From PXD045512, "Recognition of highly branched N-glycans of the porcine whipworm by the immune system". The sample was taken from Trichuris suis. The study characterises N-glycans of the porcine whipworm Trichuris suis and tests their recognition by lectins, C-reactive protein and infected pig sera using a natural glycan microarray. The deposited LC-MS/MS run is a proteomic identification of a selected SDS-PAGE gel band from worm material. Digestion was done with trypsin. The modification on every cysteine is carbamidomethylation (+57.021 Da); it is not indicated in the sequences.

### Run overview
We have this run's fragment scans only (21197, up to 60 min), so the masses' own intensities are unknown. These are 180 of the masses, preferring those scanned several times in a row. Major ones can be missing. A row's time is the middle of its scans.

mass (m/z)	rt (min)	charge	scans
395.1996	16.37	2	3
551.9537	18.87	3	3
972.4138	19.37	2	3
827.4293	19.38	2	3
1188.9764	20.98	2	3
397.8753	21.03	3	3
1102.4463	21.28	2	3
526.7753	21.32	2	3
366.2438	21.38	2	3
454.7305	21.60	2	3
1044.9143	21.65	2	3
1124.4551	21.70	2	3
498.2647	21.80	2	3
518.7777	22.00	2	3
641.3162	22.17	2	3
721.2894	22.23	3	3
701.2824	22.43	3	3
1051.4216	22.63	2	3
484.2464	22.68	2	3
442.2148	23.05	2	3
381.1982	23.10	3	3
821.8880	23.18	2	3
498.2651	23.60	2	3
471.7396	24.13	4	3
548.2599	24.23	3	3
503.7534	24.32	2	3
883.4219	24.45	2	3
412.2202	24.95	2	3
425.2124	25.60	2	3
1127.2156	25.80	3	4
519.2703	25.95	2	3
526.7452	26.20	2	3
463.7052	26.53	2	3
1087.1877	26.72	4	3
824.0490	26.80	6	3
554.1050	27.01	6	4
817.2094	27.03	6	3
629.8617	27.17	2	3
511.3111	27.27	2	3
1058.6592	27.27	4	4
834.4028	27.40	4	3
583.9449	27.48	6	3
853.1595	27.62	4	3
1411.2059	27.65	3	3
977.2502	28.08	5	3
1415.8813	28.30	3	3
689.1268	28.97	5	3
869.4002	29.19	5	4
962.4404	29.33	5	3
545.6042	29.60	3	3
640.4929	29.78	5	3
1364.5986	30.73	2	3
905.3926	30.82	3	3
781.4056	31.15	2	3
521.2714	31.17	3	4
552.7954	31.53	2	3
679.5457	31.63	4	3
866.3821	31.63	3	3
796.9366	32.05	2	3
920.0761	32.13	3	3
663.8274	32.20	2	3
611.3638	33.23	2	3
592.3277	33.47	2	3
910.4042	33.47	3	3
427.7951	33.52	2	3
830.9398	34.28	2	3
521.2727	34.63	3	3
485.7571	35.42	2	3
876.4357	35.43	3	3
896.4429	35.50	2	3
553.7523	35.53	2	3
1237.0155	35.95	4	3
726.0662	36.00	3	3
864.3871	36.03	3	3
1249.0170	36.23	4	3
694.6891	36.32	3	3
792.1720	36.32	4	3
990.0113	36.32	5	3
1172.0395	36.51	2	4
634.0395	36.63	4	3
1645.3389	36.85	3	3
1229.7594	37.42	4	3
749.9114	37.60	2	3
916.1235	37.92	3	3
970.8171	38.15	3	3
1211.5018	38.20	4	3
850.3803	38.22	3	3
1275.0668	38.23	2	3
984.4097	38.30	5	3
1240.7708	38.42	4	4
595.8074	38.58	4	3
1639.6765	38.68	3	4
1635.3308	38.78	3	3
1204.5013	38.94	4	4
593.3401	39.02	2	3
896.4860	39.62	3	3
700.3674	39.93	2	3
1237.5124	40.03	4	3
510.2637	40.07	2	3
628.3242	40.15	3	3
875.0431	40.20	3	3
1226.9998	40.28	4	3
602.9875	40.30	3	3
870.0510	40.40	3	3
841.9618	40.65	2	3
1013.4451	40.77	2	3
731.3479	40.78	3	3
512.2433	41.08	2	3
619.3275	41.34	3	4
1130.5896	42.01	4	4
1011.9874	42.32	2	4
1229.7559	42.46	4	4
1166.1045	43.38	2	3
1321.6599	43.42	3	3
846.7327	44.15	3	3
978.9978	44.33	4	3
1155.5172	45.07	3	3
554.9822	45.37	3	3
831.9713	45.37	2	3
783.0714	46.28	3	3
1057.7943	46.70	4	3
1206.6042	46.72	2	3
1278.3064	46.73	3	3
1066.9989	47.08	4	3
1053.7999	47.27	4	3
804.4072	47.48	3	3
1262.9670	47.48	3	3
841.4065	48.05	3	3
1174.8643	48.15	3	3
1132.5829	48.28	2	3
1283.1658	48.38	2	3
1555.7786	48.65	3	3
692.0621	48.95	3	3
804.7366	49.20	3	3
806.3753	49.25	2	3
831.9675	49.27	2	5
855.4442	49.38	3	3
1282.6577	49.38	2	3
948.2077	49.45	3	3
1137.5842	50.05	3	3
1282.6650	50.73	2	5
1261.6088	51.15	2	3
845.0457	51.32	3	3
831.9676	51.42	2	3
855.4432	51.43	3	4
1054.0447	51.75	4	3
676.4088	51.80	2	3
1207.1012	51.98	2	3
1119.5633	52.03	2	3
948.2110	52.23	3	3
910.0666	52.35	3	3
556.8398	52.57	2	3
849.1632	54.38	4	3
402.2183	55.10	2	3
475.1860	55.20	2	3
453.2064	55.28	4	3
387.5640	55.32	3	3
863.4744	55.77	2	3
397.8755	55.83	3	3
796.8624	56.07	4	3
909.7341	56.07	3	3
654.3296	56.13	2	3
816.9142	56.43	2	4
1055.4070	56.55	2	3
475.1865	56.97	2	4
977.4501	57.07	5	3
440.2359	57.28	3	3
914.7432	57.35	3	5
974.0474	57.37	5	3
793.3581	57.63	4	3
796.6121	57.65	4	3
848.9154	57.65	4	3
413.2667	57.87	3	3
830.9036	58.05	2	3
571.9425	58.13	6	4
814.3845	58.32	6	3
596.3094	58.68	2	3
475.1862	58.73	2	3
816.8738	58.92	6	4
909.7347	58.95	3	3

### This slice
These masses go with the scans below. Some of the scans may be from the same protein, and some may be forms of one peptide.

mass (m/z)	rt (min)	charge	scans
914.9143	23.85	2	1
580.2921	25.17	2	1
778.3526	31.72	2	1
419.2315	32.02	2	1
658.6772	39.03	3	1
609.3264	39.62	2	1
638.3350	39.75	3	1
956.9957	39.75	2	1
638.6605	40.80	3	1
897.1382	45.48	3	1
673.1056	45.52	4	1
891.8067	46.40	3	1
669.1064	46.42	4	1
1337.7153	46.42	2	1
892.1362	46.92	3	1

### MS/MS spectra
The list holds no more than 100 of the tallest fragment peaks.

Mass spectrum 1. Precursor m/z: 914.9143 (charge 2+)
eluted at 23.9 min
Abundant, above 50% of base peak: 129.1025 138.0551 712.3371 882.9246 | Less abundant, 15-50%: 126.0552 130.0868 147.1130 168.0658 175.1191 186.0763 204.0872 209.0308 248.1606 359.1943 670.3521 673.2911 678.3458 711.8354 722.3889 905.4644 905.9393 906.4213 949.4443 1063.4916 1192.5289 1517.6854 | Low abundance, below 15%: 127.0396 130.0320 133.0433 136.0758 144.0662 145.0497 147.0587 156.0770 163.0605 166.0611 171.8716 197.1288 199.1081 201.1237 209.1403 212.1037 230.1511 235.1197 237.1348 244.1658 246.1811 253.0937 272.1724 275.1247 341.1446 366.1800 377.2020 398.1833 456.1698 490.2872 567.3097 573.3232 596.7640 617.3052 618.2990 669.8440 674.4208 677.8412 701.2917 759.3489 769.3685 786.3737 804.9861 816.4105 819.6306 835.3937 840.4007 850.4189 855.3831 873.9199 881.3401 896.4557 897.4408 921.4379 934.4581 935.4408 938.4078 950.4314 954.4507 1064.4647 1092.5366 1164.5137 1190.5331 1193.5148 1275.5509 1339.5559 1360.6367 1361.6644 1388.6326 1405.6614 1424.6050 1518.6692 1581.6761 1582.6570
Assigned peaks: 147.1130 -> y1, 248.1606 -> y2, 377.2020 -> y3, 490.2872 -> y4, 673.2911 -> b6, 786.3737 -> b7, 949.4443 -> b8, 1063.4916 -> b9, 1192.5289 -> b10, 596.7640 -> b10^2+, 1339.5559 -> b11, 1581.6761 -> b13, 129.1025 -> y1-H2O, 130.0868 -> y1-NH3, 230.1511 -> y2-H2O, 359.1943 -> y3-H2O, 573.3232 -> y5-CH4SO, 816.4105 -> y7-CH4SO, 855.3831 -> y14-H2O^2+, 1517.6854 -> b13-CH4SO, 921.4379 -> a8, 882.9246 -> precursor-CH4SO^2+, 906.4213 -> precursor-NH3^2+, 136.0758 -> Y immonium
Call: TREGNDLYNEM(ox)IETK
How sure: strong, 90%
Runners-up: none close
From: ATP synthase subunit beta (M514_04533, A0A085NIG7)

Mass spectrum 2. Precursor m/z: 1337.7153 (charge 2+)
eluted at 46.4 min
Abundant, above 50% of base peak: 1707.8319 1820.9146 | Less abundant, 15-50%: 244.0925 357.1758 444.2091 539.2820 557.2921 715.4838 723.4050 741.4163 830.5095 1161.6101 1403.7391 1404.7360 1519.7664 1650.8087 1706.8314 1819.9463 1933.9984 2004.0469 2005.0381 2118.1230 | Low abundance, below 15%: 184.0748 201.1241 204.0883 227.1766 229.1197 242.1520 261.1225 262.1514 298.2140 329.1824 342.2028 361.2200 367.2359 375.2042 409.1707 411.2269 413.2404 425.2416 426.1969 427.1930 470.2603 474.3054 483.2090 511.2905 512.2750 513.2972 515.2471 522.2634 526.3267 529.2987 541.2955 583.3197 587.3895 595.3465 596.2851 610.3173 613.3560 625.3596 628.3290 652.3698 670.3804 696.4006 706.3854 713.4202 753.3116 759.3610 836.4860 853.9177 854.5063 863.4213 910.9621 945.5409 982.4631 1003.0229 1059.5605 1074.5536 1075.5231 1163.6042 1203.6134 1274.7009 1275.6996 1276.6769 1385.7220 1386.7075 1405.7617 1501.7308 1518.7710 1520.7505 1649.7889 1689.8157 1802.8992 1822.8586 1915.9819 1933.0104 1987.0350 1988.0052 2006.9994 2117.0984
Assigned peaks: 262.1514 -> y2, 361.2200 -> y3, 474.3054 -> y4, 587.3895 -> y5, 715.4838 -> y6, 830.5095 -> y7, 945.5409 -> y8, 1161.6101 -> y10, 1274.7009 -> y11, 1403.7391 -> y12, 1518.7710 -> y13, 1706.8314 -> y15, 853.9177 -> y15^2+, 1933.0104 -> y17, 2004.0469 -> y18, 2117.0984 -> y19, 201.1241 -> b2, 329.1824 -> b3, 444.2091 -> b4, 557.2921 -> b5, 670.3804 -> b6, 741.4163 -> b7, 854.5063 -> b8, 1385.7220 -> y12-H2O, 1386.7075 -> y12-NH3, 1501.7308 -> y13-NH3, 1689.8157 -> y15-NH3, 1802.8992 -> y16-NH3, 1915.9819 -> y17-NH3, 1987.0350 -> y18-NH3, 426.1969 -> b4-H2O, 539.2820 -> b5-H2O, 652.3698 -> b6-H2O, 723.4050 -> b7-H2O, 836.4860 -> b8-H2O, 529.2987 -> a5, 713.4202 -> a7, 227.1766 -> int II, 229.1197 -> int DI, 242.1520 -> int LQ, 244.0925 -> int QD, 298.2140 -> int IIA, 342.2028 -> int DII, 357.1758 -> int LQD, 413.2404 -> int DIIA, 470.2603 -> int LQDI, 1275.6996 -> y11 iso1, 1404.7360 -> y12 iso1, 1519.7664 -> y13 iso1, 1707.8319 -> y15 iso1, 1933.9984 -> y17 iso1, 2005.0381 -> y18 iso1
Call: SLQDIIAILGMDELSEDDKLIVSR via the M+1 peak
How sure: very strong, 99%
Runners-up: none close
From: ATP synthase subunit beta (M514_04533, A0A085NIG7)

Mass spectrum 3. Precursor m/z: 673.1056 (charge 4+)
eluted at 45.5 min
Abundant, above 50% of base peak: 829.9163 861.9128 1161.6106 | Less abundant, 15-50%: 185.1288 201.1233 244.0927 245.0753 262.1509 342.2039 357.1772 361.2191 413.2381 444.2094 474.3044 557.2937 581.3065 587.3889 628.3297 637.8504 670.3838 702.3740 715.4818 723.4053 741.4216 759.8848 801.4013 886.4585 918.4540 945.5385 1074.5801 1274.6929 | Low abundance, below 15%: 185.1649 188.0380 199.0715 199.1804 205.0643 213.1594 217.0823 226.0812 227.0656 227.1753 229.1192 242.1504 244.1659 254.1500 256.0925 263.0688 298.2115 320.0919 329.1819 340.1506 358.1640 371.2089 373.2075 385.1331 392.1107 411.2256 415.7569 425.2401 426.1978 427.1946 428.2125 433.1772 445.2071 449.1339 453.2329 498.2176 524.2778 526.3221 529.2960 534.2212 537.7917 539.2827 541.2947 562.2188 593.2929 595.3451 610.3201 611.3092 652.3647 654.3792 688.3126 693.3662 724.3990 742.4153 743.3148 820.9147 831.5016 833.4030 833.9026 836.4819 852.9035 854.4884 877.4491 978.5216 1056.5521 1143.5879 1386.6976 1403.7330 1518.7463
Assigned peaks: 262.1509 -> y2, 361.2191 -> y3, 474.3044 -> y4, 587.3889 -> y5, 715.4818 -> y6, 415.7569 -> y7^2+, 945.5385 -> y8, 1074.5801 -> y9, 537.7917 -> y9^2+, 1161.6106 -> y10, 581.3065 -> y10^2+, 1274.6929 -> y11, 637.8504 -> y11^2+, 1403.7330 -> y12, 702.3740 -> y12^2+, 1518.7463 -> y13, 759.8848 -> y13^2+, 833.4030 -> y14^2+, 861.9128 -> y15^2+, 918.4540 -> y16^2+, 201.1233 -> b2, 329.1819 -> b3, 444.2094 -> b4, 557.2937 -> b5, 670.3838 -> b6, 741.4216 -> b7, 854.4884 -> b8, 1143.5879 -> y10-H2O, 1386.6976 -> y12-NH3, 693.3662 -> y12-H2O^2+, 801.4013 -> y14-CH4SO^2+, 829.9163 -> y15-CH4SO^2+, 852.9035 -> y15-H2O^2+, 886.4585 -> y16-CH4SO^2+, 426.1978 -> b4-H2O, 539.2827 -> b5-H2O, 652.3647 -> b6-H2O, 723.4053 -> b7-H2O, 836.4819 -> b8-H2O, 529.2960 -> a5, 185.1288 -> int IA, 185.1649 -> int IV-CO, 199.0715 -> int SE-H2O, 199.1804 -> int II-CO, 205.0643 -> int GM(ox), 213.1594 -> int IV, 217.0823 -> int SE, 227.0656 -> int DE-H2O, 227.1753 -> int II, 229.1192 -> int DI, 242.1504 -> int LQ, 244.0927 -> int QD, 245.0753 -> int DE, 263.0688 -> int M(ox)D, 298.2115 -> int IIA, 320.0919 -> int GM(ox)D, 342.2039 -> int DII, 357.1772 -> int LQD, 392.1107 -> int M(ox)DE, 413.2381 -> int DIIA, 433.1772 -> int LGM(ox)D, 449.1339 -> int GM(ox)DE, 833.9026 -> y14^2+ iso1
Call: SLQDIIAILGM(ox)DELSEDDKLIVSR
How sure: very strong, 99%
Runners-up: none close
From: ATP synthase subunit beta (M514_04533, A0A085NIG7)

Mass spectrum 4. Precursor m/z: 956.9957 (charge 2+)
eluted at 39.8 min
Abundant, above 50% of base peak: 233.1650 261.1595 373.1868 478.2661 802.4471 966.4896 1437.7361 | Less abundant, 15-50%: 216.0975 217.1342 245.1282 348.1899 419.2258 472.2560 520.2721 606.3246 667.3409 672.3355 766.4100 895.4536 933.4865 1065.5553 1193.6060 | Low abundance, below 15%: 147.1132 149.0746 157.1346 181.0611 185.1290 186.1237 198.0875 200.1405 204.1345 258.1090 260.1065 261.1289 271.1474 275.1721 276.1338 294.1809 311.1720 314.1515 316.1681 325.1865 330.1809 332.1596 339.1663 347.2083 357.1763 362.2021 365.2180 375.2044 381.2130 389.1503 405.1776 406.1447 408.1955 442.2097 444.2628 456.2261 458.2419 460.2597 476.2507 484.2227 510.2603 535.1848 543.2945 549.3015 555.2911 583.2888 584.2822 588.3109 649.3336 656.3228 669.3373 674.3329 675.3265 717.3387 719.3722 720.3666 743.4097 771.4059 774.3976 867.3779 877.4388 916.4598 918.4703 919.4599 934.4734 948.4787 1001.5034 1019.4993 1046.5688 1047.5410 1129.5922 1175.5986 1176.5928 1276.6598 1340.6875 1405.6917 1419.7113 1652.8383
Assigned peaks: 147.1132 -> y1, 204.1345 -> y2, 275.1721 -> y3, 362.2021 -> y4, 419.2258 -> y5, 520.2721 -> y6, 667.3409 -> y7, 766.4100 -> y8, 895.4536 -> y9, 966.4896 -> y10, 1065.5553 -> y11, 1193.6060 -> y12, 1340.6875 -> y13, 1437.7361 -> y14, 719.3722 -> y14^2+, 1652.8383 -> y16, 261.1595 -> b2, 348.1899 -> b3, 476.2507 -> b4, 720.3666 -> b6, 186.1237 -> y2-H2O, 649.3336 -> y7-H2O, 877.4388 -> y9-H2O, 1047.5410 -> y11-H2O, 1175.5986 -> y12-H2O, 1176.5928 -> y12-NH3, 588.3109 -> y12-H2O^2+, 1419.7113 -> y14-H2O, 774.3976 -> y15-H2O^2+, 330.1809 -> b3-H2O, 458.2419 -> b4-H2O, 555.2911 -> b5-H2O, 1001.5034 -> b9-NH3, 233.1650 -> a2, 948.4787 -> precursor-NH3^2+, 198.0875 -> int SQ-H2O, 216.0975 -> int SQ, 217.1342 -> int PF-CO, 245.1282 -> int PF, 276.1338 -> int FQ, 373.1868 -> int QPF, 375.2044 -> int FQV, 472.2560 -> int PFQV, 543.2945 -> int PFQVA, 672.3355 -> int PFQVAE
Call: FLSQPFQVAEVFTGSAGK
How sure: very strong, 99%
Runners-up: none close
From: ATP synthase subunit beta (M514_04533, A0A085NIG7)
Likely interfering peptide: LAMQEFMLM(ox)PVGAPSFK (2+), giving 185.1290 -> b2, 294.1809 -> y2, 316.1681 -> b3, 381.2130 -> y3, 478.2661 -> y4, 549.3015 -> y5, 606.3246 -> y6, 802.4471 -> y8

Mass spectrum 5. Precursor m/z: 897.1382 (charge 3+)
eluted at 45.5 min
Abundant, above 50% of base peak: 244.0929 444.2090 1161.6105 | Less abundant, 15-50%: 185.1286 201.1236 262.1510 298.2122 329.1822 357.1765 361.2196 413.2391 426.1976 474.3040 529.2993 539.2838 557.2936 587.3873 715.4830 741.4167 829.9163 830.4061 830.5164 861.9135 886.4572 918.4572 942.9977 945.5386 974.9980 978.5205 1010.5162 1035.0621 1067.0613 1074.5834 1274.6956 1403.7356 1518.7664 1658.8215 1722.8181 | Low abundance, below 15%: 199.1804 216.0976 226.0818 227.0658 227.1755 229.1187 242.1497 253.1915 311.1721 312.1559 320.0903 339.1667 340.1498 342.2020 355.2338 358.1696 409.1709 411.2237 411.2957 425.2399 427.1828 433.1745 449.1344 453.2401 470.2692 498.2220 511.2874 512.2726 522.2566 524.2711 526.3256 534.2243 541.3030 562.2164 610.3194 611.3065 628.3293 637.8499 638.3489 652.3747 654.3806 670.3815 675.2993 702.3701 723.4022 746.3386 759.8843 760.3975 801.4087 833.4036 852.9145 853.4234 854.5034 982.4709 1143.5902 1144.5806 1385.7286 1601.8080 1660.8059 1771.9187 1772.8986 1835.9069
The same neutral mass as scan 3, in a different charge state and at about the same time. Recurring here: scan 3's y11^2+, y12, y12^2+, y13, y13^2+, y14^2+, y15^2+ and y16^2+.
Assigned peaks: 262.1510 -> y2, 361.2196 -> y3, 474.3040 -> y4, 587.3873 -> y5, 715.4830 -> y6, 830.5164 -> y7, 945.5386 -> y8, 1074.5834 -> y9, 1161.6105 -> y10, 1274.6956 -> y11, 637.8499 -> y11^2+, 1403.7356 -> y12, 702.3701 -> y12^2+, 1518.7664 -> y13, 759.8843 -> y13^2+, 833.4036 -> y14^2+, 1722.8181 -> y15, 861.9135 -> y15^2+, 1835.9069 -> y16, 918.4572 -> y16^2+, 974.9980 -> y17^2+, 1010.5162 -> y18^2+, 1067.0613 -> y19^2+, 201.1236 -> b2, 329.1822 -> b3, 444.2090 -> b4, 557.2936 -> b5, 670.3815 -> b6, 741.4167 -> b7, 854.5034 -> b8, 1144.5806 -> y10-NH3, 1385.7286 -> y12-H2O, 1601.8080 -> y14-CH4SO, 801.4087 -> y14-CH4SO^2+, 1658.8215 -> y15-CH4SO, 829.9163 -> y15-CH4SO^2+, 852.9145 -> y15-H2O^2+, 1771.9187 -> y16-CH4SO, 886.4572 -> y16-CH4SO^2+, 942.9977 -> y17-CH4SO^2+, 978.5205 -> y18-CH4SO^2+, 1035.0621 -> y19-CH4SO^2+, 311.1721 -> b3-H2O, 312.1559 -> b3-NH3, 426.1976 -> b4-H2O, 427.1828 -> b4-NH3, 539.2838 -> b5-H2O, 723.4022 -> b7-H2O, 529.2993 -> a5, 185.1286 -> int IA, 199.1804 -> int II-CO, 216.0976 -> int QD-CO, 227.1755 -> int II, 229.1187 -> int DI, 242.1497 -> int LQ, 244.0929 -> int QD, 298.2122 -> int IIA, 320.0903 -> int GM(ox)D, 342.2020 -> int DII, 355.2338 -> int AILG, 357.1765 -> int LQD, 411.2957 -> int IIAI, 413.2391 -> int DIIA, 433.1745 -> int LGM(ox)D, 449.1344 -> int GM(ox)DE, 638.3489 -> y11^2+ iso1, 853.4234 -> y15-H2O^2+ iso1
Call: SLQDIIAILGM(ox)DELSEDDKLIVSR
How sure: very strong, 99%
Runners-up: none close
From: ATP synthase subunit beta (M514_04533, A0A085NIG7)

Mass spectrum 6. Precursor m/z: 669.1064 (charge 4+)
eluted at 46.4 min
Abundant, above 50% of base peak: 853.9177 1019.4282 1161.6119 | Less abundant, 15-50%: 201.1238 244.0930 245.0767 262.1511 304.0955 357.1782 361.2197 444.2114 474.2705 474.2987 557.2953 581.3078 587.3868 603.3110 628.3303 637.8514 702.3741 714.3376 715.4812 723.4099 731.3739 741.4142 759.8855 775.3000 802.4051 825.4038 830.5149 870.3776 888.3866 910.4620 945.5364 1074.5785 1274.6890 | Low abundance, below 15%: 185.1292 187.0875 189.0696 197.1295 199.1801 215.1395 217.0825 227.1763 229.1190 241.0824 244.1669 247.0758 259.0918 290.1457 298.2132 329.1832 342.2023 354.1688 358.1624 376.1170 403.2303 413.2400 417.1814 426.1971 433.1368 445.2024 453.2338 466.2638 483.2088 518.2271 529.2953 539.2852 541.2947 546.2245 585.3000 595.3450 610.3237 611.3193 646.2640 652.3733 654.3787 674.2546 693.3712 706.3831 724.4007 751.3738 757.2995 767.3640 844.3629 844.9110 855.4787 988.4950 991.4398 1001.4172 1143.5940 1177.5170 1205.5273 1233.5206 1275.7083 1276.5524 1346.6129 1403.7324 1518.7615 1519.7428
Against scan 5, the neutral mass is about 16.00 Da lighter. Shared peaks include that scan's y9, y10, y11, y11^2+, y12, y12^2+, y13 and y13^2+. Moved by the same mass, divided by the ion's charge: that scan's y14^2+ to 825.4038, y15^2+ to 853.9177, y16^2+ to 910.4620.
Assigned peaks: 262.1511 -> y2, 361.2197 -> y3, 474.2987 -> y4, 587.3868 -> y5, 715.4812 -> y6, 830.5149 -> y7, 945.5364 -> y8, 1074.5785 -> y9, 1161.6119 -> y10, 581.3078 -> y10^2+, 1274.6890 -> y11, 637.8514 -> y11^2+, 1403.7324 -> y12, 702.3741 -> y12^2+, 1518.7615 -> y13, 759.8855 -> y13^2+, 825.4038 -> y14^2+, 853.9177 -> y15^2+, 910.4620 -> y16^2+, 706.3831 -> y19^3+, 201.1238 -> b2, 329.1832 -> b3, 444.2114 -> b4, 557.2953 -> b5, 741.4142 -> b7, 1143.5940 -> y10-H2O, 693.3712 -> y12-H2O^2+, 751.3738 -> y13-NH3^2+, 844.9110 -> y15-H2O^2+, 426.1971 -> b4-H2O, 539.2852 -> b5-H2O, 652.3733 -> b6-H2O, 723.4099 -> b7-H2O, 529.2953 -> a5, 185.1292 -> int IA, 189.0696 -> int GM, 199.1801 -> int II-CO, 217.0825 -> int SE, 227.1763 -> int II, 229.1190 -> int DI, 244.0930 -> int QD, 245.0767 -> int DE, 247.0758 -> int MD, 298.2132 -> int IIA, 304.0955 -> int GMD, 342.2023 -> int DII, 357.1782 -> int LQD, 358.1624 -> int DEL, 376.1170 -> int MDE, 413.2400 -> int DIIA, 417.1814 -> int LGMD, 433.1368 -> int GMDE
Call: SLQDIIAILGMDELSEDDKLIVSR
How sure: very strong, 98%
Runners-up: none close
From: ATP synthase subunit beta (M514_04533, A0A085NIG7)

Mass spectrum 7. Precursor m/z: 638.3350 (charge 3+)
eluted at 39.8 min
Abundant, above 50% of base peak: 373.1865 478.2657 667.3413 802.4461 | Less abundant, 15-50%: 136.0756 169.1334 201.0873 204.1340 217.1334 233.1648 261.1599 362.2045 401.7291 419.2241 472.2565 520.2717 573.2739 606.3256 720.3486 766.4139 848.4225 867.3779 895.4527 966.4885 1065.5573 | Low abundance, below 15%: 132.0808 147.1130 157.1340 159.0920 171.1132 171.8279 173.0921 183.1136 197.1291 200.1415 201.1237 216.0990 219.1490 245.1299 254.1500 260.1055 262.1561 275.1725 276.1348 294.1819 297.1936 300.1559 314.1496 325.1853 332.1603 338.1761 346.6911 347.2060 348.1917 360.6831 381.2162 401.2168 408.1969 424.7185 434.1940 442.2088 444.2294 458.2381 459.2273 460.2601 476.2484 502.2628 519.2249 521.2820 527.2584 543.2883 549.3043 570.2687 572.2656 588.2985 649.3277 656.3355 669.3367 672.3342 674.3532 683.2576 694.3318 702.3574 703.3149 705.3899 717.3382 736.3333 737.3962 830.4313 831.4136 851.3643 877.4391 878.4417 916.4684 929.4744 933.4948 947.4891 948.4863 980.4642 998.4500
Same neutral mass as scan 4, at another charge and at about the same time. Recurring here: that scan's y4, y5, y6, y7, y8, y9, y10 and y11.
Assigned peaks: 147.1130 -> y1, 204.1340 -> y2, 275.1725 -> y3, 362.2045 -> y4, 419.2241 -> y5, 520.2717 -> y6, 667.3413 -> y7, 766.4139 -> y8, 895.4527 -> y9, 966.4885 -> y10, 1065.5573 -> y11, 261.1599 -> b2, 348.1917 -> b3, 476.2484 -> b4, 848.4225 -> b7, 947.4891 -> b8, 173.0921 -> y4-NH3^2+, 401.2168 -> y5-H2O, 502.2628 -> y6-H2O, 649.3277 -> y7-H2O, 877.4391 -> y9-H2O, 948.4863 -> y10-H2O, 458.2381 -> b4-H2O, 459.2273 -> b4-NH3, 702.3574 -> b6-H2O, 233.1648 -> a2, 216.0990 -> int GSA, 300.1559 -> int VAE, 373.1865 -> int QPF, 472.2565 -> int PFQV, 543.2883 -> int PFQVA, 672.3342 -> int PFQVAE
Call: FLSQPFQVAEVFTGSAGK
How sure: very strong, 99%
Runners-up: none close
From: ATP synthase subunit beta (M514_04533, A0A085NIG7)

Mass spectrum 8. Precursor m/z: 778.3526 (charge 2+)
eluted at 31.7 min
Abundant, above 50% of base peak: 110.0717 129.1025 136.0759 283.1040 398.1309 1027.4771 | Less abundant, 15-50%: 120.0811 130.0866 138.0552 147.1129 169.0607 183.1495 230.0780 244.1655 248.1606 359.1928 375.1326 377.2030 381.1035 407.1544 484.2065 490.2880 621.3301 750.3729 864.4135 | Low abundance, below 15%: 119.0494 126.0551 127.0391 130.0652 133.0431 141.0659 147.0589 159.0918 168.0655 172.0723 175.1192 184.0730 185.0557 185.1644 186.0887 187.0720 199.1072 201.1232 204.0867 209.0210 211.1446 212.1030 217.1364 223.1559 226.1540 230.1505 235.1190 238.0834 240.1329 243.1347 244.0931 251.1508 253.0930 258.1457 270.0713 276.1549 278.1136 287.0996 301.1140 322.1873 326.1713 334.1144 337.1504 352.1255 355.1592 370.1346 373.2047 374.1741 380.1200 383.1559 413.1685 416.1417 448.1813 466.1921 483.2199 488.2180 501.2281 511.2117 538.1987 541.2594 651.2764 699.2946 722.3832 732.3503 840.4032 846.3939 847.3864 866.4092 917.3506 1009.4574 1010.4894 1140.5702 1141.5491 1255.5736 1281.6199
Compared with scan 1, the neutral mass is about 273.12 Da lighter. Recurring here: that scan's y1, y2, y3 and y4.
Assigned peaks: 147.1129 -> y1, 248.1606 -> y2, 377.2030 -> y3, 490.2880 -> y4, 621.3301 -> y5, 750.3729 -> y6, 864.4135 -> y7, 1027.4771 -> y8, 1140.5702 -> y9, 187.0720 -> b2, 301.1140 -> b3, 416.1417 -> b4, 129.1025 -> y1-H2O, 130.0866 -> y1-NH3, 230.1505 -> y2-H2O, 359.1928 -> y3-H2O, 847.3864 -> y7-NH3, 1009.4574 -> y8-H2O, 169.0607 -> b2-H2O, 283.1040 -> b3-H2O, 398.1309 -> b4-H2O, 511.2117 -> b5-H2O, 172.0723 -> int GN, 230.0780 -> int ND, 243.1347 -> int IE, 244.0931 -> int NE, 278.1136 -> int YN, 287.0996 -> int GND, 374.1741 -> int EMI, 375.1326 -> int NEM, 407.1544 -> int YNE, 488.2180 -> int NEMI, 538.1987 -> int YNEM, 136.0759 -> Y immonium
Call: EGNDLYNEMIETK
How sure: very strong, 99%
Runners-up: none close
From: ATP synthase subunit beta (M514_04533, A0A085NIG7)

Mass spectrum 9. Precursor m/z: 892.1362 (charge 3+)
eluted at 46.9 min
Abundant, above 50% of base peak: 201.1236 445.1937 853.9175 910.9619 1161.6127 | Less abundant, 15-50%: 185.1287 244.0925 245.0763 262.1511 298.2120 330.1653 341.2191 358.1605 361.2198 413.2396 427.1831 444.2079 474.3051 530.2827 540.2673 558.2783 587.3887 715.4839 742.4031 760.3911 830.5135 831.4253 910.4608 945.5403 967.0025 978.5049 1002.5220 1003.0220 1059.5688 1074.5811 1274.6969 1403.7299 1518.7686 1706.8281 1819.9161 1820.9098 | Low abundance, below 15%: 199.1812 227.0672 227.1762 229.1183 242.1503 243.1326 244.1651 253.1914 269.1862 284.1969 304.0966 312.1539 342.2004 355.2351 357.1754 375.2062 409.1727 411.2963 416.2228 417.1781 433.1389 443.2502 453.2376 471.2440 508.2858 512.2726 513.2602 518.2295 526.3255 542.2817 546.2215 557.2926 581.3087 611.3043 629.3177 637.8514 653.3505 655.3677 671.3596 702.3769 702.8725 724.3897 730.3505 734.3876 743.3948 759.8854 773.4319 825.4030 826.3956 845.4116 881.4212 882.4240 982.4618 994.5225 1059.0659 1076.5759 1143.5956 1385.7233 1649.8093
Compared with scan 6, this peptide measures about 0.99 Da heavier. Shared peaks include that scan's y11^2+, y12, y12^2+, y13, y13^2+, y14^2+, y15^2+ and y16^2+. Shifted by that mass: that scan's b3 to 330.1653, b4 to 445.1937, b5 to 558.2783, b7 to 742.4031.
Assigned peaks: 262.1511 -> y2, 361.2198 -> y3, 474.3051 -> y4, 587.3887 -> y5, 715.4839 -> y6, 830.5135 -> y7, 945.5403 -> y8, 1074.5811 -> y9, 1161.6127 -> y10, 581.3087 -> y10^2+, 1274.6969 -> y11, 637.8514 -> y11^2+, 1403.7299 -> y12, 702.3769 -> y12^2+, 1518.7686 -> y13, 759.8854 -> y13^2+, 1649.8093 -> y14, 825.4030 -> y14^2+, 1706.8281 -> y15, 853.9175 -> y15^2+, 1819.9161 -> y16, 910.4608 -> y16^2+, 967.0025 -> y17^2+, 1002.5220 -> y18^2+, 1059.0659 -> y19^2+, 201.1236 -> b2, 330.1653 -> b3, 445.1937 -> b4, 558.2783 -> b5, 671.3596 -> b6, 742.4031 -> b7, 1143.5956 -> y10-H2O, 1385.7233 -> y12-H2O, 845.4116 -> y15-NH3^2+, 312.1539 -> b3-H2O, 427.1831 -> b4-H2O, 540.2673 -> b5-H2O, 653.3505 -> b6-H2O, 724.3897 -> b7-H2O, 530.2827 -> a5, 185.1287 -> int IA, 199.1812 -> int II-CO, 227.1762 -> int II, 229.1183 -> int DI, 243.1326 -> int LQ(deam), 245.0763 -> int Q(deam)D, 284.1969 -> int ILG, 298.2120 -> int IIA, 304.0966 -> int GMD, 342.2004 -> int DII, 355.2351 -> int AILG, 358.1605 -> int LQ(deam)D, 411.2963 -> int IIAI, 413.2396 -> int DIIA, 417.1781 -> int LGMD, 433.1389 -> int GMDE, 471.2440 -> int LQ(deam)DI, 702.8725 -> y12^2+ iso1, 760.3911 -> y13^2+ iso1, 910.9619 -> y16^2+ iso1, 1003.0220 -> y18^2+ iso1, 1059.5688 -> y19^2+ iso1, 1820.9098 -> y16 iso1
Call: SLQ(deam)DIIAILGMDELSEDDKLIVSR
How sure: very strong, 99%
Runners-up: none close
From: ATP synthase subunit beta (M514_04533, A0A085NIG7)

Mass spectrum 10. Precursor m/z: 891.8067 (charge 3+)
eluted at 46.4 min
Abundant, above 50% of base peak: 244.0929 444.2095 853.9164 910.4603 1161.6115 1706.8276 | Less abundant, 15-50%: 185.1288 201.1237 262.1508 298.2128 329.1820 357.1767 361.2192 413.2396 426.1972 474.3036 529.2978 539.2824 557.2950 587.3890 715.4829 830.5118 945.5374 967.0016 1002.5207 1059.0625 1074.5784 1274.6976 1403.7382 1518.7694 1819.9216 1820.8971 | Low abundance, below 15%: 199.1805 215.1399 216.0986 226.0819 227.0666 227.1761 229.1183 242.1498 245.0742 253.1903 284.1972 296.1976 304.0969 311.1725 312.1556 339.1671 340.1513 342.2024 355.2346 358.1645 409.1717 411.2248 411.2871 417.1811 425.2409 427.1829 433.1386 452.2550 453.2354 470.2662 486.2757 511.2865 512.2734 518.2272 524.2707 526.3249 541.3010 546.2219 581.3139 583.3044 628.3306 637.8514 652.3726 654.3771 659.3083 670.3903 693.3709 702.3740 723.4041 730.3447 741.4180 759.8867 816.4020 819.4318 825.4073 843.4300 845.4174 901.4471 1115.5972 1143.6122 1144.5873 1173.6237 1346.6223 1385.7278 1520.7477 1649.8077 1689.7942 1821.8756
The same neutral mass as scan 6, at another charge and at about the same time. Shared peaks include that scan's y11^2+, y12, y12^2+, y13, y13^2+, y14^2+, y15^2+ and y16^2+.
Assigned peaks: 262.1508 -> y2, 361.2192 -> y3, 474.3036 -> y4, 587.3890 -> y5, 715.4829 -> y6, 830.5118 -> y7, 945.5374 -> y8, 1074.5784 -> y9, 1161.6115 -> y10, 581.3139 -> y10^2+, 1274.6976 -> y11, 637.8514 -> y11^2+, 1403.7382 -> y12, 702.3740 -> y12^2+, 1518.7694 -> y13, 759.8867 -> y13^2+, 1649.8077 -> y14, 825.4073 -> y14^2+, 1706.8276 -> y15, 853.9164 -> y15^2+, 1819.9216 -> y16, 910.4603 -> y16^2+, 967.0016 -> y17^2+, 1002.5207 -> y18^2+, 1059.0625 -> y19^2+, 1115.5972 -> y20^2+, 201.1237 -> b2, 329.1820 -> b3, 444.2095 -> b4, 557.2950 -> b5, 741.4180 -> b7, 1143.6122 -> y10-H2O, 1144.5873 -> y10-NH3, 1385.7278 -> y12-H2O, 693.3709 -> y12-H2O^2+, 816.4020 -> y14-H2O^2+, 1689.7942 -> y15-NH3, 901.4471 -> y16-H2O^2+, 311.1725 -> b3-H2O, 312.1556 -> b3-NH3, 426.1972 -> b4-H2O, 427.1829 -> b4-NH3, 539.2824 -> b5-H2O, 652.3726 -> b6-H2O, 723.4041 -> b7-H2O, 529.2978 -> a5, 185.1288 -> int IA, 199.1805 -> int II-CO, 216.0986 -> int QD-CO, 227.1761 -> int II, 229.1183 -> int DI, 242.1498 -> int LQ, 244.0929 -> int QD, 284.1972 -> int ILG, 298.2128 -> int IIA, 304.0969 -> int GMD, 342.2024 -> int DII, 355.2346 -> int AILG, 357.1767 -> int LQD, 413.2396 -> int DIIA, 417.1811 -> int LGMD, 433.1386 -> int GMDE
Call: SLQDIIAILGMDELSEDDKLIVSR
How sure: very strong, 99%
Runners-up: none close
From: ATP synthase subunit beta (M514_04533, A0A085NIG7)

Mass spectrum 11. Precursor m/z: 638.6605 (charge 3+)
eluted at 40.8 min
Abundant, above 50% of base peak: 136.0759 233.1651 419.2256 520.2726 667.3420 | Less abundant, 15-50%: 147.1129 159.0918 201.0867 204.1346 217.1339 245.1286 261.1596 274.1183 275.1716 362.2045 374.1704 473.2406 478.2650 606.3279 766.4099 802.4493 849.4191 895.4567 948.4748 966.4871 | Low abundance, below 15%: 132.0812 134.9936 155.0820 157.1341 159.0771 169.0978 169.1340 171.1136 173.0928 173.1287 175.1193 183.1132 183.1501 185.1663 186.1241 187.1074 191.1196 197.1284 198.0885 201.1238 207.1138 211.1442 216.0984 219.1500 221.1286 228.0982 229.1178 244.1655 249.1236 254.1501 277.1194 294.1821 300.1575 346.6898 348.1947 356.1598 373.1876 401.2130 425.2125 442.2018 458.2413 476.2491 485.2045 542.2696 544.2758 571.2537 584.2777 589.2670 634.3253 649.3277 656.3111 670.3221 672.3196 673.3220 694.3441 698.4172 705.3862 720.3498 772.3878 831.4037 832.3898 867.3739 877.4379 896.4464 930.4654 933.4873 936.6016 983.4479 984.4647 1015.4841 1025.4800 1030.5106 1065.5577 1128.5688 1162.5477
Relative to scan 7, the neutral mass is about 0.98 Da heavier. Shared peaks include scan 7's y4, y5, y6, y7, y8, y9, y10 and y11. Shifted by that mass: that scan's b8 to 948.4748.
Assigned peaks: 147.1129 -> y1, 204.1346 -> y2, 275.1716 -> y3, 362.2045 -> y4, 419.2256 -> y5, 520.2726 -> y6, 667.3420 -> y7, 766.4099 -> y8, 895.4567 -> y9, 966.4871 -> y10, 1065.5577 -> y11, 261.1596 -> b2, 348.1947 -> b3, 476.2491 -> b4, 849.4191 -> b7, 948.4748 -> b8, 186.1241 -> y2-H2O, 187.1074 -> y2-NH3, 173.0928 -> y4-NH3^2+, 401.2130 -> y5-H2O, 649.3277 -> y7-H2O, 877.4379 -> y9-H2O, 458.2413 -> b4-H2O, 831.4037 -> b7-H2O, 832.3898 -> b7-NH3, 930.4654 -> b8-H2O, 233.1651 -> a2, 159.0771 -> int TG, 171.1136 -> int VA, 173.1287 -> int LS-CO, 183.1132 -> int LS-H2O, 198.0885 -> int SQ-H2O, 201.0867 -> int AE, 201.1238 -> int LS, 216.0984 -> int SQ, 217.1339 -> int PF-CO, 221.1286 -> int FT-CO, 229.1178 -> int Q(deam)V, 245.1286 -> int PF, 249.1236 -> int FT, 277.1194 -> int FQ(deam), 300.1575 -> int Q(deam)VA, 373.1876 -> int QPF, 374.1704 -> int PFQ(deam), 473.2406 -> int PFQ(deam)V, 544.2758 -> int PFQ(deam)VA, 673.3220 -> int PFQ(deam)VAE
Call: FLSQPFQ(deam)VAEVFTGSAGK
How sure: strong, 95%
Runners-up: none close
From: ATP synthase subunit beta (M514_04533, A0A085NIG7)

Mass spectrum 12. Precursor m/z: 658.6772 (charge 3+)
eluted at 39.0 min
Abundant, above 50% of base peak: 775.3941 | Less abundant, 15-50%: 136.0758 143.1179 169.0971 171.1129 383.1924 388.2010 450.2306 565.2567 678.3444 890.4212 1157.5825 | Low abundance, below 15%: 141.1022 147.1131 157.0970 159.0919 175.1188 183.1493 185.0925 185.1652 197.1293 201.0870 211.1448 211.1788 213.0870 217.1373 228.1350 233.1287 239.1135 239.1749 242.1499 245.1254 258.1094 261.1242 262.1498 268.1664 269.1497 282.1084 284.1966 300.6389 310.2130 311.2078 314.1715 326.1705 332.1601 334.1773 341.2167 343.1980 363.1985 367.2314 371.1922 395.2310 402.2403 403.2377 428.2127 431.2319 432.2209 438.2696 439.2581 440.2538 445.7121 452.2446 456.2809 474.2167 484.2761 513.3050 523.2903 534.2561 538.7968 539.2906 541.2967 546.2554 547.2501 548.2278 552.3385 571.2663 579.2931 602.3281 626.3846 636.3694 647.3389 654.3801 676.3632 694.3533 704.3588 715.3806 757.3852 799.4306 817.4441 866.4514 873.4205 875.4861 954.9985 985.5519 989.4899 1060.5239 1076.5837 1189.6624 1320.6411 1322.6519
Assigned peaks: 175.1188 -> y1, 262.1498 -> y2, 363.1985 -> y3, 450.2306 -> y4, 565.2567 -> y5, 678.3444 -> y6, 775.3941 -> y7, 388.2010 -> y7^2+, 890.4212 -> y8, 445.7121 -> y8^2+, 989.4899 -> y9, 1060.5239 -> y10, 1157.5825 -> y11, 579.2931 -> y11^2+, 1320.6411 -> y12, 171.1129 -> b2, 242.1499 -> b3, 371.1922 -> b4, 484.2761 -> b5, 541.2967 -> b6, 654.3801 -> b7, 817.4441 -> b8, 245.1254 -> y2-NH3, 432.2209 -> y4-H2O, 547.2501 -> y5-H2O, 548.2278 -> y5-NH3, 757.3852 -> y7-H2O, 523.2903 -> b6-H2O, 636.3694 -> b7-H2O, 799.4306 -> b8-H2O, 143.1179 -> a2, 343.1980 -> a4, 456.2809 -> a5, 513.3050 -> a6, 626.3846 -> a7, 141.1022 -> int PA-CO, 169.0971 -> int PA, 183.1493 -> int PL-CO, 185.0925 -> int DP-CO, 201.0870 -> int AE, 211.1448 -> int PL, 213.0870 -> int DP, 233.1287 -> int YP-CO, 261.1242 -> int YP, 268.1664 -> int PAV, 284.1966 -> int LGI, 314.1715 -> int IAE, 326.1705 -> int DPL, 332.1601 -> int YPA, 334.1773 -> int GIY, 383.1924 -> int PAVD, 431.2319 -> int GIYP, 136.0758 -> Y immonium
Call: GIAELGIYPAVDPLDSTSR
How sure: very strong, 99%
Runners-up: none close
From: ATP synthase subunit beta (M514_04533, A0A085NIG7)

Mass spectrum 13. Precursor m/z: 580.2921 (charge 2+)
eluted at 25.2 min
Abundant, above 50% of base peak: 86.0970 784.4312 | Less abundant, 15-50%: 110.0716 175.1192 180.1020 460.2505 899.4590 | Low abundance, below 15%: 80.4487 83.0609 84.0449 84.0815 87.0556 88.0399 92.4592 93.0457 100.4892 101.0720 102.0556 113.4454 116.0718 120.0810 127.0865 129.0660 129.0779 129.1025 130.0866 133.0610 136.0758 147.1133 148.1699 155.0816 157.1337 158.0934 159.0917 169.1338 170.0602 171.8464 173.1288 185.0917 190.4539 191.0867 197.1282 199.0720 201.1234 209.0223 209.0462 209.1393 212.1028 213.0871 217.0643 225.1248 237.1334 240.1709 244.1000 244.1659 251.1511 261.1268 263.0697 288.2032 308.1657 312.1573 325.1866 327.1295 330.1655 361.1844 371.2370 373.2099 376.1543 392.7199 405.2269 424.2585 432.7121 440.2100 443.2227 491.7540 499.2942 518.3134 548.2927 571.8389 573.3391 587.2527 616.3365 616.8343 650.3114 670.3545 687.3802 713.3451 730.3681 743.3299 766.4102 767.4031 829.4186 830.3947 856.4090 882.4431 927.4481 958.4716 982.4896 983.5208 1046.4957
Assigned peaks: 175.1192 -> y1, 361.1844 -> y3, 460.2505 -> y4, 573.3391 -> y5, 687.3802 -> y6, 784.4312 -> y7, 392.7199 -> y7^2+, 899.4590 -> y8, 1046.4957 -> y9, 261.1268 -> b2, 376.1543 -> b3, 587.2527 -> b5, 158.0934 -> y1-NH3, 443.2227 -> y4-NH3, 670.3545 -> y6-NH3, 767.4031 -> y7-NH3, 197.1282 -> b2-CH4SO, 312.1573 -> b3-CH4SO, 548.2927 -> precursor-CH4SO^2+, 185.0917 -> int DP-CO, 212.1028 -> int PN, 213.0871 -> int DP, 263.0697 -> int M(ox)D, 325.1866 -> int PNI, 327.1295 -> int DPN, 424.2585 -> int PNIV, 84.0449 -> E-H2O immonium, 86.0970 -> L/I immonium, 87.0556 -> N immonium, 88.0399 -> D immonium, 102.0556 -> E immonium
Call: IM(ox)DPNIVGER
How sure: very strong, 99%
Runners-up: none close
From: ATP synthase subunit beta (M514_04533, A0A085NIG7)

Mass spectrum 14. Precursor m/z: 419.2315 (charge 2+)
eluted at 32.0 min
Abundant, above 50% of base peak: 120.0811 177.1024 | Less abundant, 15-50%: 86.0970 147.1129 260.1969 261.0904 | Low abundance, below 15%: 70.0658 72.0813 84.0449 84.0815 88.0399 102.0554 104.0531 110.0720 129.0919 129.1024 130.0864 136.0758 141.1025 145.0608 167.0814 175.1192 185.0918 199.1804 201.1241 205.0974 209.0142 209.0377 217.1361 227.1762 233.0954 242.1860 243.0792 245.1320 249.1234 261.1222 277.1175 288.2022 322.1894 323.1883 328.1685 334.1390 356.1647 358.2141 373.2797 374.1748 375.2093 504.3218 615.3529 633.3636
Assigned peaks: 147.1129 -> y1, 260.1969 -> y2, 373.2797 -> y3, 504.3218 -> y4, 633.3636 -> y5, 205.0974 -> b2, 334.1390 -> b3, 129.1024 -> y1-H2O, 130.0864 -> y1-NH3, 242.1860 -> y2-H2O, 615.3529 -> y5-H2O, 177.1024 -> a2, 199.1804 -> int IL-CO, 217.1361 -> int MI-CO, 227.1762 -> int IL, 233.0954 -> int EM-CO, 243.0792 -> int EM-H2O, 245.1320 -> int MI, 249.1234 -> int FE-CO, 261.0904 -> int EM, 277.1175 -> int FE, 356.1647 -> int EMI-H2O, 358.2141 -> int MIL, 374.1748 -> int EMI, 84.0449 -> E-H2O immonium, 84.0815 -> K-NH3 immonium, 86.0970 -> L/I immonium, 102.0554 -> E immonium, 104.0531 -> M immonium, 120.0811 -> F immonium
Call: GFEMILK
How sure: very strong, 99%
Runners-up: none close
From: ATP synthase subunit beta (M514_04533, A0A085NIG7)

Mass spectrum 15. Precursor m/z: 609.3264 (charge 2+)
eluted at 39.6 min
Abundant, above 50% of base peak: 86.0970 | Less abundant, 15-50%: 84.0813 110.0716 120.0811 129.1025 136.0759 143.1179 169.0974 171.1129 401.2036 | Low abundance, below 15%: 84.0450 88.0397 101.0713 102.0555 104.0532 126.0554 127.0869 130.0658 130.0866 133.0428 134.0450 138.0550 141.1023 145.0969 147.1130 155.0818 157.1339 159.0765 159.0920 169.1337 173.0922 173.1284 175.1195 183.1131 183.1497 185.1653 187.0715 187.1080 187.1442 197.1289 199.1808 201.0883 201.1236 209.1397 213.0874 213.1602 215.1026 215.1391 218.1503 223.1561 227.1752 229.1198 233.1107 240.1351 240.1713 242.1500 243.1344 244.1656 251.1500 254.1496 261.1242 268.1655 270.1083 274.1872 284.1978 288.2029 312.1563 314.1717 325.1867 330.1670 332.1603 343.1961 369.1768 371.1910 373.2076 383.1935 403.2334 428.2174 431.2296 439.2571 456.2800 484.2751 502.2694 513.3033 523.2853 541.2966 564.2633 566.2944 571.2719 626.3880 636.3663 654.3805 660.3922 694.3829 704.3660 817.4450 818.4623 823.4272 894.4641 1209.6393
Against scan 12, the neutral mass is about 756.37 Da lighter. The peaks in common include scan 12's b2, b3, b4, b5, b6, b7 and b8. Shifted by that mass: scan 12's y8 to 134.0450 (y1 here), y11 to 401.2036 (y4 here), y12 to 564.2633 (y5 here).
Assigned peaks: 134.0450 -> y1, 233.1107 -> y2, 401.2036 -> y4, 564.2633 -> y5, 171.1129 -> b2, 242.1500 -> b3, 371.1910 -> b4, 484.2751 -> b5, 541.2966 -> b6, 654.3805 -> b7, 817.4450 -> b8, 215.1026 -> y2-H2O, 383.1935 -> y4-H2O, 523.2853 -> b6-H2O, 636.3663 -> b7-H2O, 143.1179 -> a2, 343.1961 -> a4, 456.2800 -> a5, 513.3033 -> a6, 626.3880 -> a7, 268.1655 -> int PAV, 284.1978 -> int LGI, 314.1717 -> int IAE, 332.1603 -> int YPA, 431.2296 -> int GIYP, 84.0450 -> E-H2O immonium, 86.0970 -> L/I immonium, 88.0397 -> D immonium, 102.0555 -> E immonium, 136.0759 -> Y immonium
Call: GIAELGIYPAVD
How sure: very strong, 99%
Runners-up: none close
From: ATP synthase subunit beta (M514_04533, A0A085NIG7)

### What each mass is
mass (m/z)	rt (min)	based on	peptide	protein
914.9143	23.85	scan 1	TREGNDLYNEM(ox)IETK	ATP synthase subunit beta (A0A085NIG7)
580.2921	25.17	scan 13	IM(ox)DPNIVGER	ATP synthase subunit beta (A0A085NIG7)
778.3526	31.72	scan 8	EGNDLYNEMIETK	ATP synthase subunit beta (A0A085NIG7)
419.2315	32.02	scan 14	GFEMILK	ATP synthase subunit beta (A0A085NIG7)
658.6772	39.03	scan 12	GIAELGIYPAVDPLDSTSR	ATP synthase subunit beta (A0A085NIG7)
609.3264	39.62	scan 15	GIAELGIYPAVD	ATP synthase subunit beta (A0A085NIG7)
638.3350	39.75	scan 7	FLSQPFQVAEVFTGSAGK	ATP synthase subunit beta (A0A085NIG7)
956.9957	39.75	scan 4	FLSQPFQVAEVFTGSAGK	ATP synthase subunit beta (A0A085NIG7)
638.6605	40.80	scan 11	FLSQPFQ(deam)VAEVFTGSAGK	ATP synthase subunit beta (A0A085NIG7)
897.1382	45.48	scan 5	SLQDIIAILGM(ox)DELSEDDKLIVSR	ATP synthase subunit beta (A0A085NIG7)
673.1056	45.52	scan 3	SLQDIIAILGM(ox)DELSEDDKLIVSR	ATP synthase subunit beta (A0A085NIG7)
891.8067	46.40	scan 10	SLQDIIAILGMDELSEDDKLIVSR	ATP synthase subunit beta (A0A085NIG7)
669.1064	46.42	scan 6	SLQDIIAILGMDELSEDDKLIVSR	ATP synthase subunit beta (A0A085NIG7)
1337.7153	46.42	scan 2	SLQDIIAILGMDELSEDDKLIVSR via the M+1 peak	ATP synthase subunit beta (A0A085NIG7)
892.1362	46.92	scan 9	SLQ(deam)DIIAILGMDELSEDDKLIVSR	ATP synthase subunit beta (A0A085NIG7)

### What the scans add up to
- Scans 1, 2, 3, 4, 5, 6, 7, 8, 9, 10, 11, 12, 13, 14 and 15: 8 peptides of ATP synthase subunit beta (M514_04533, A0A085NIG7). These scans cover residues 267-281, 415-443, 460-483, 490-507 and 517-523 of its 1518 residues.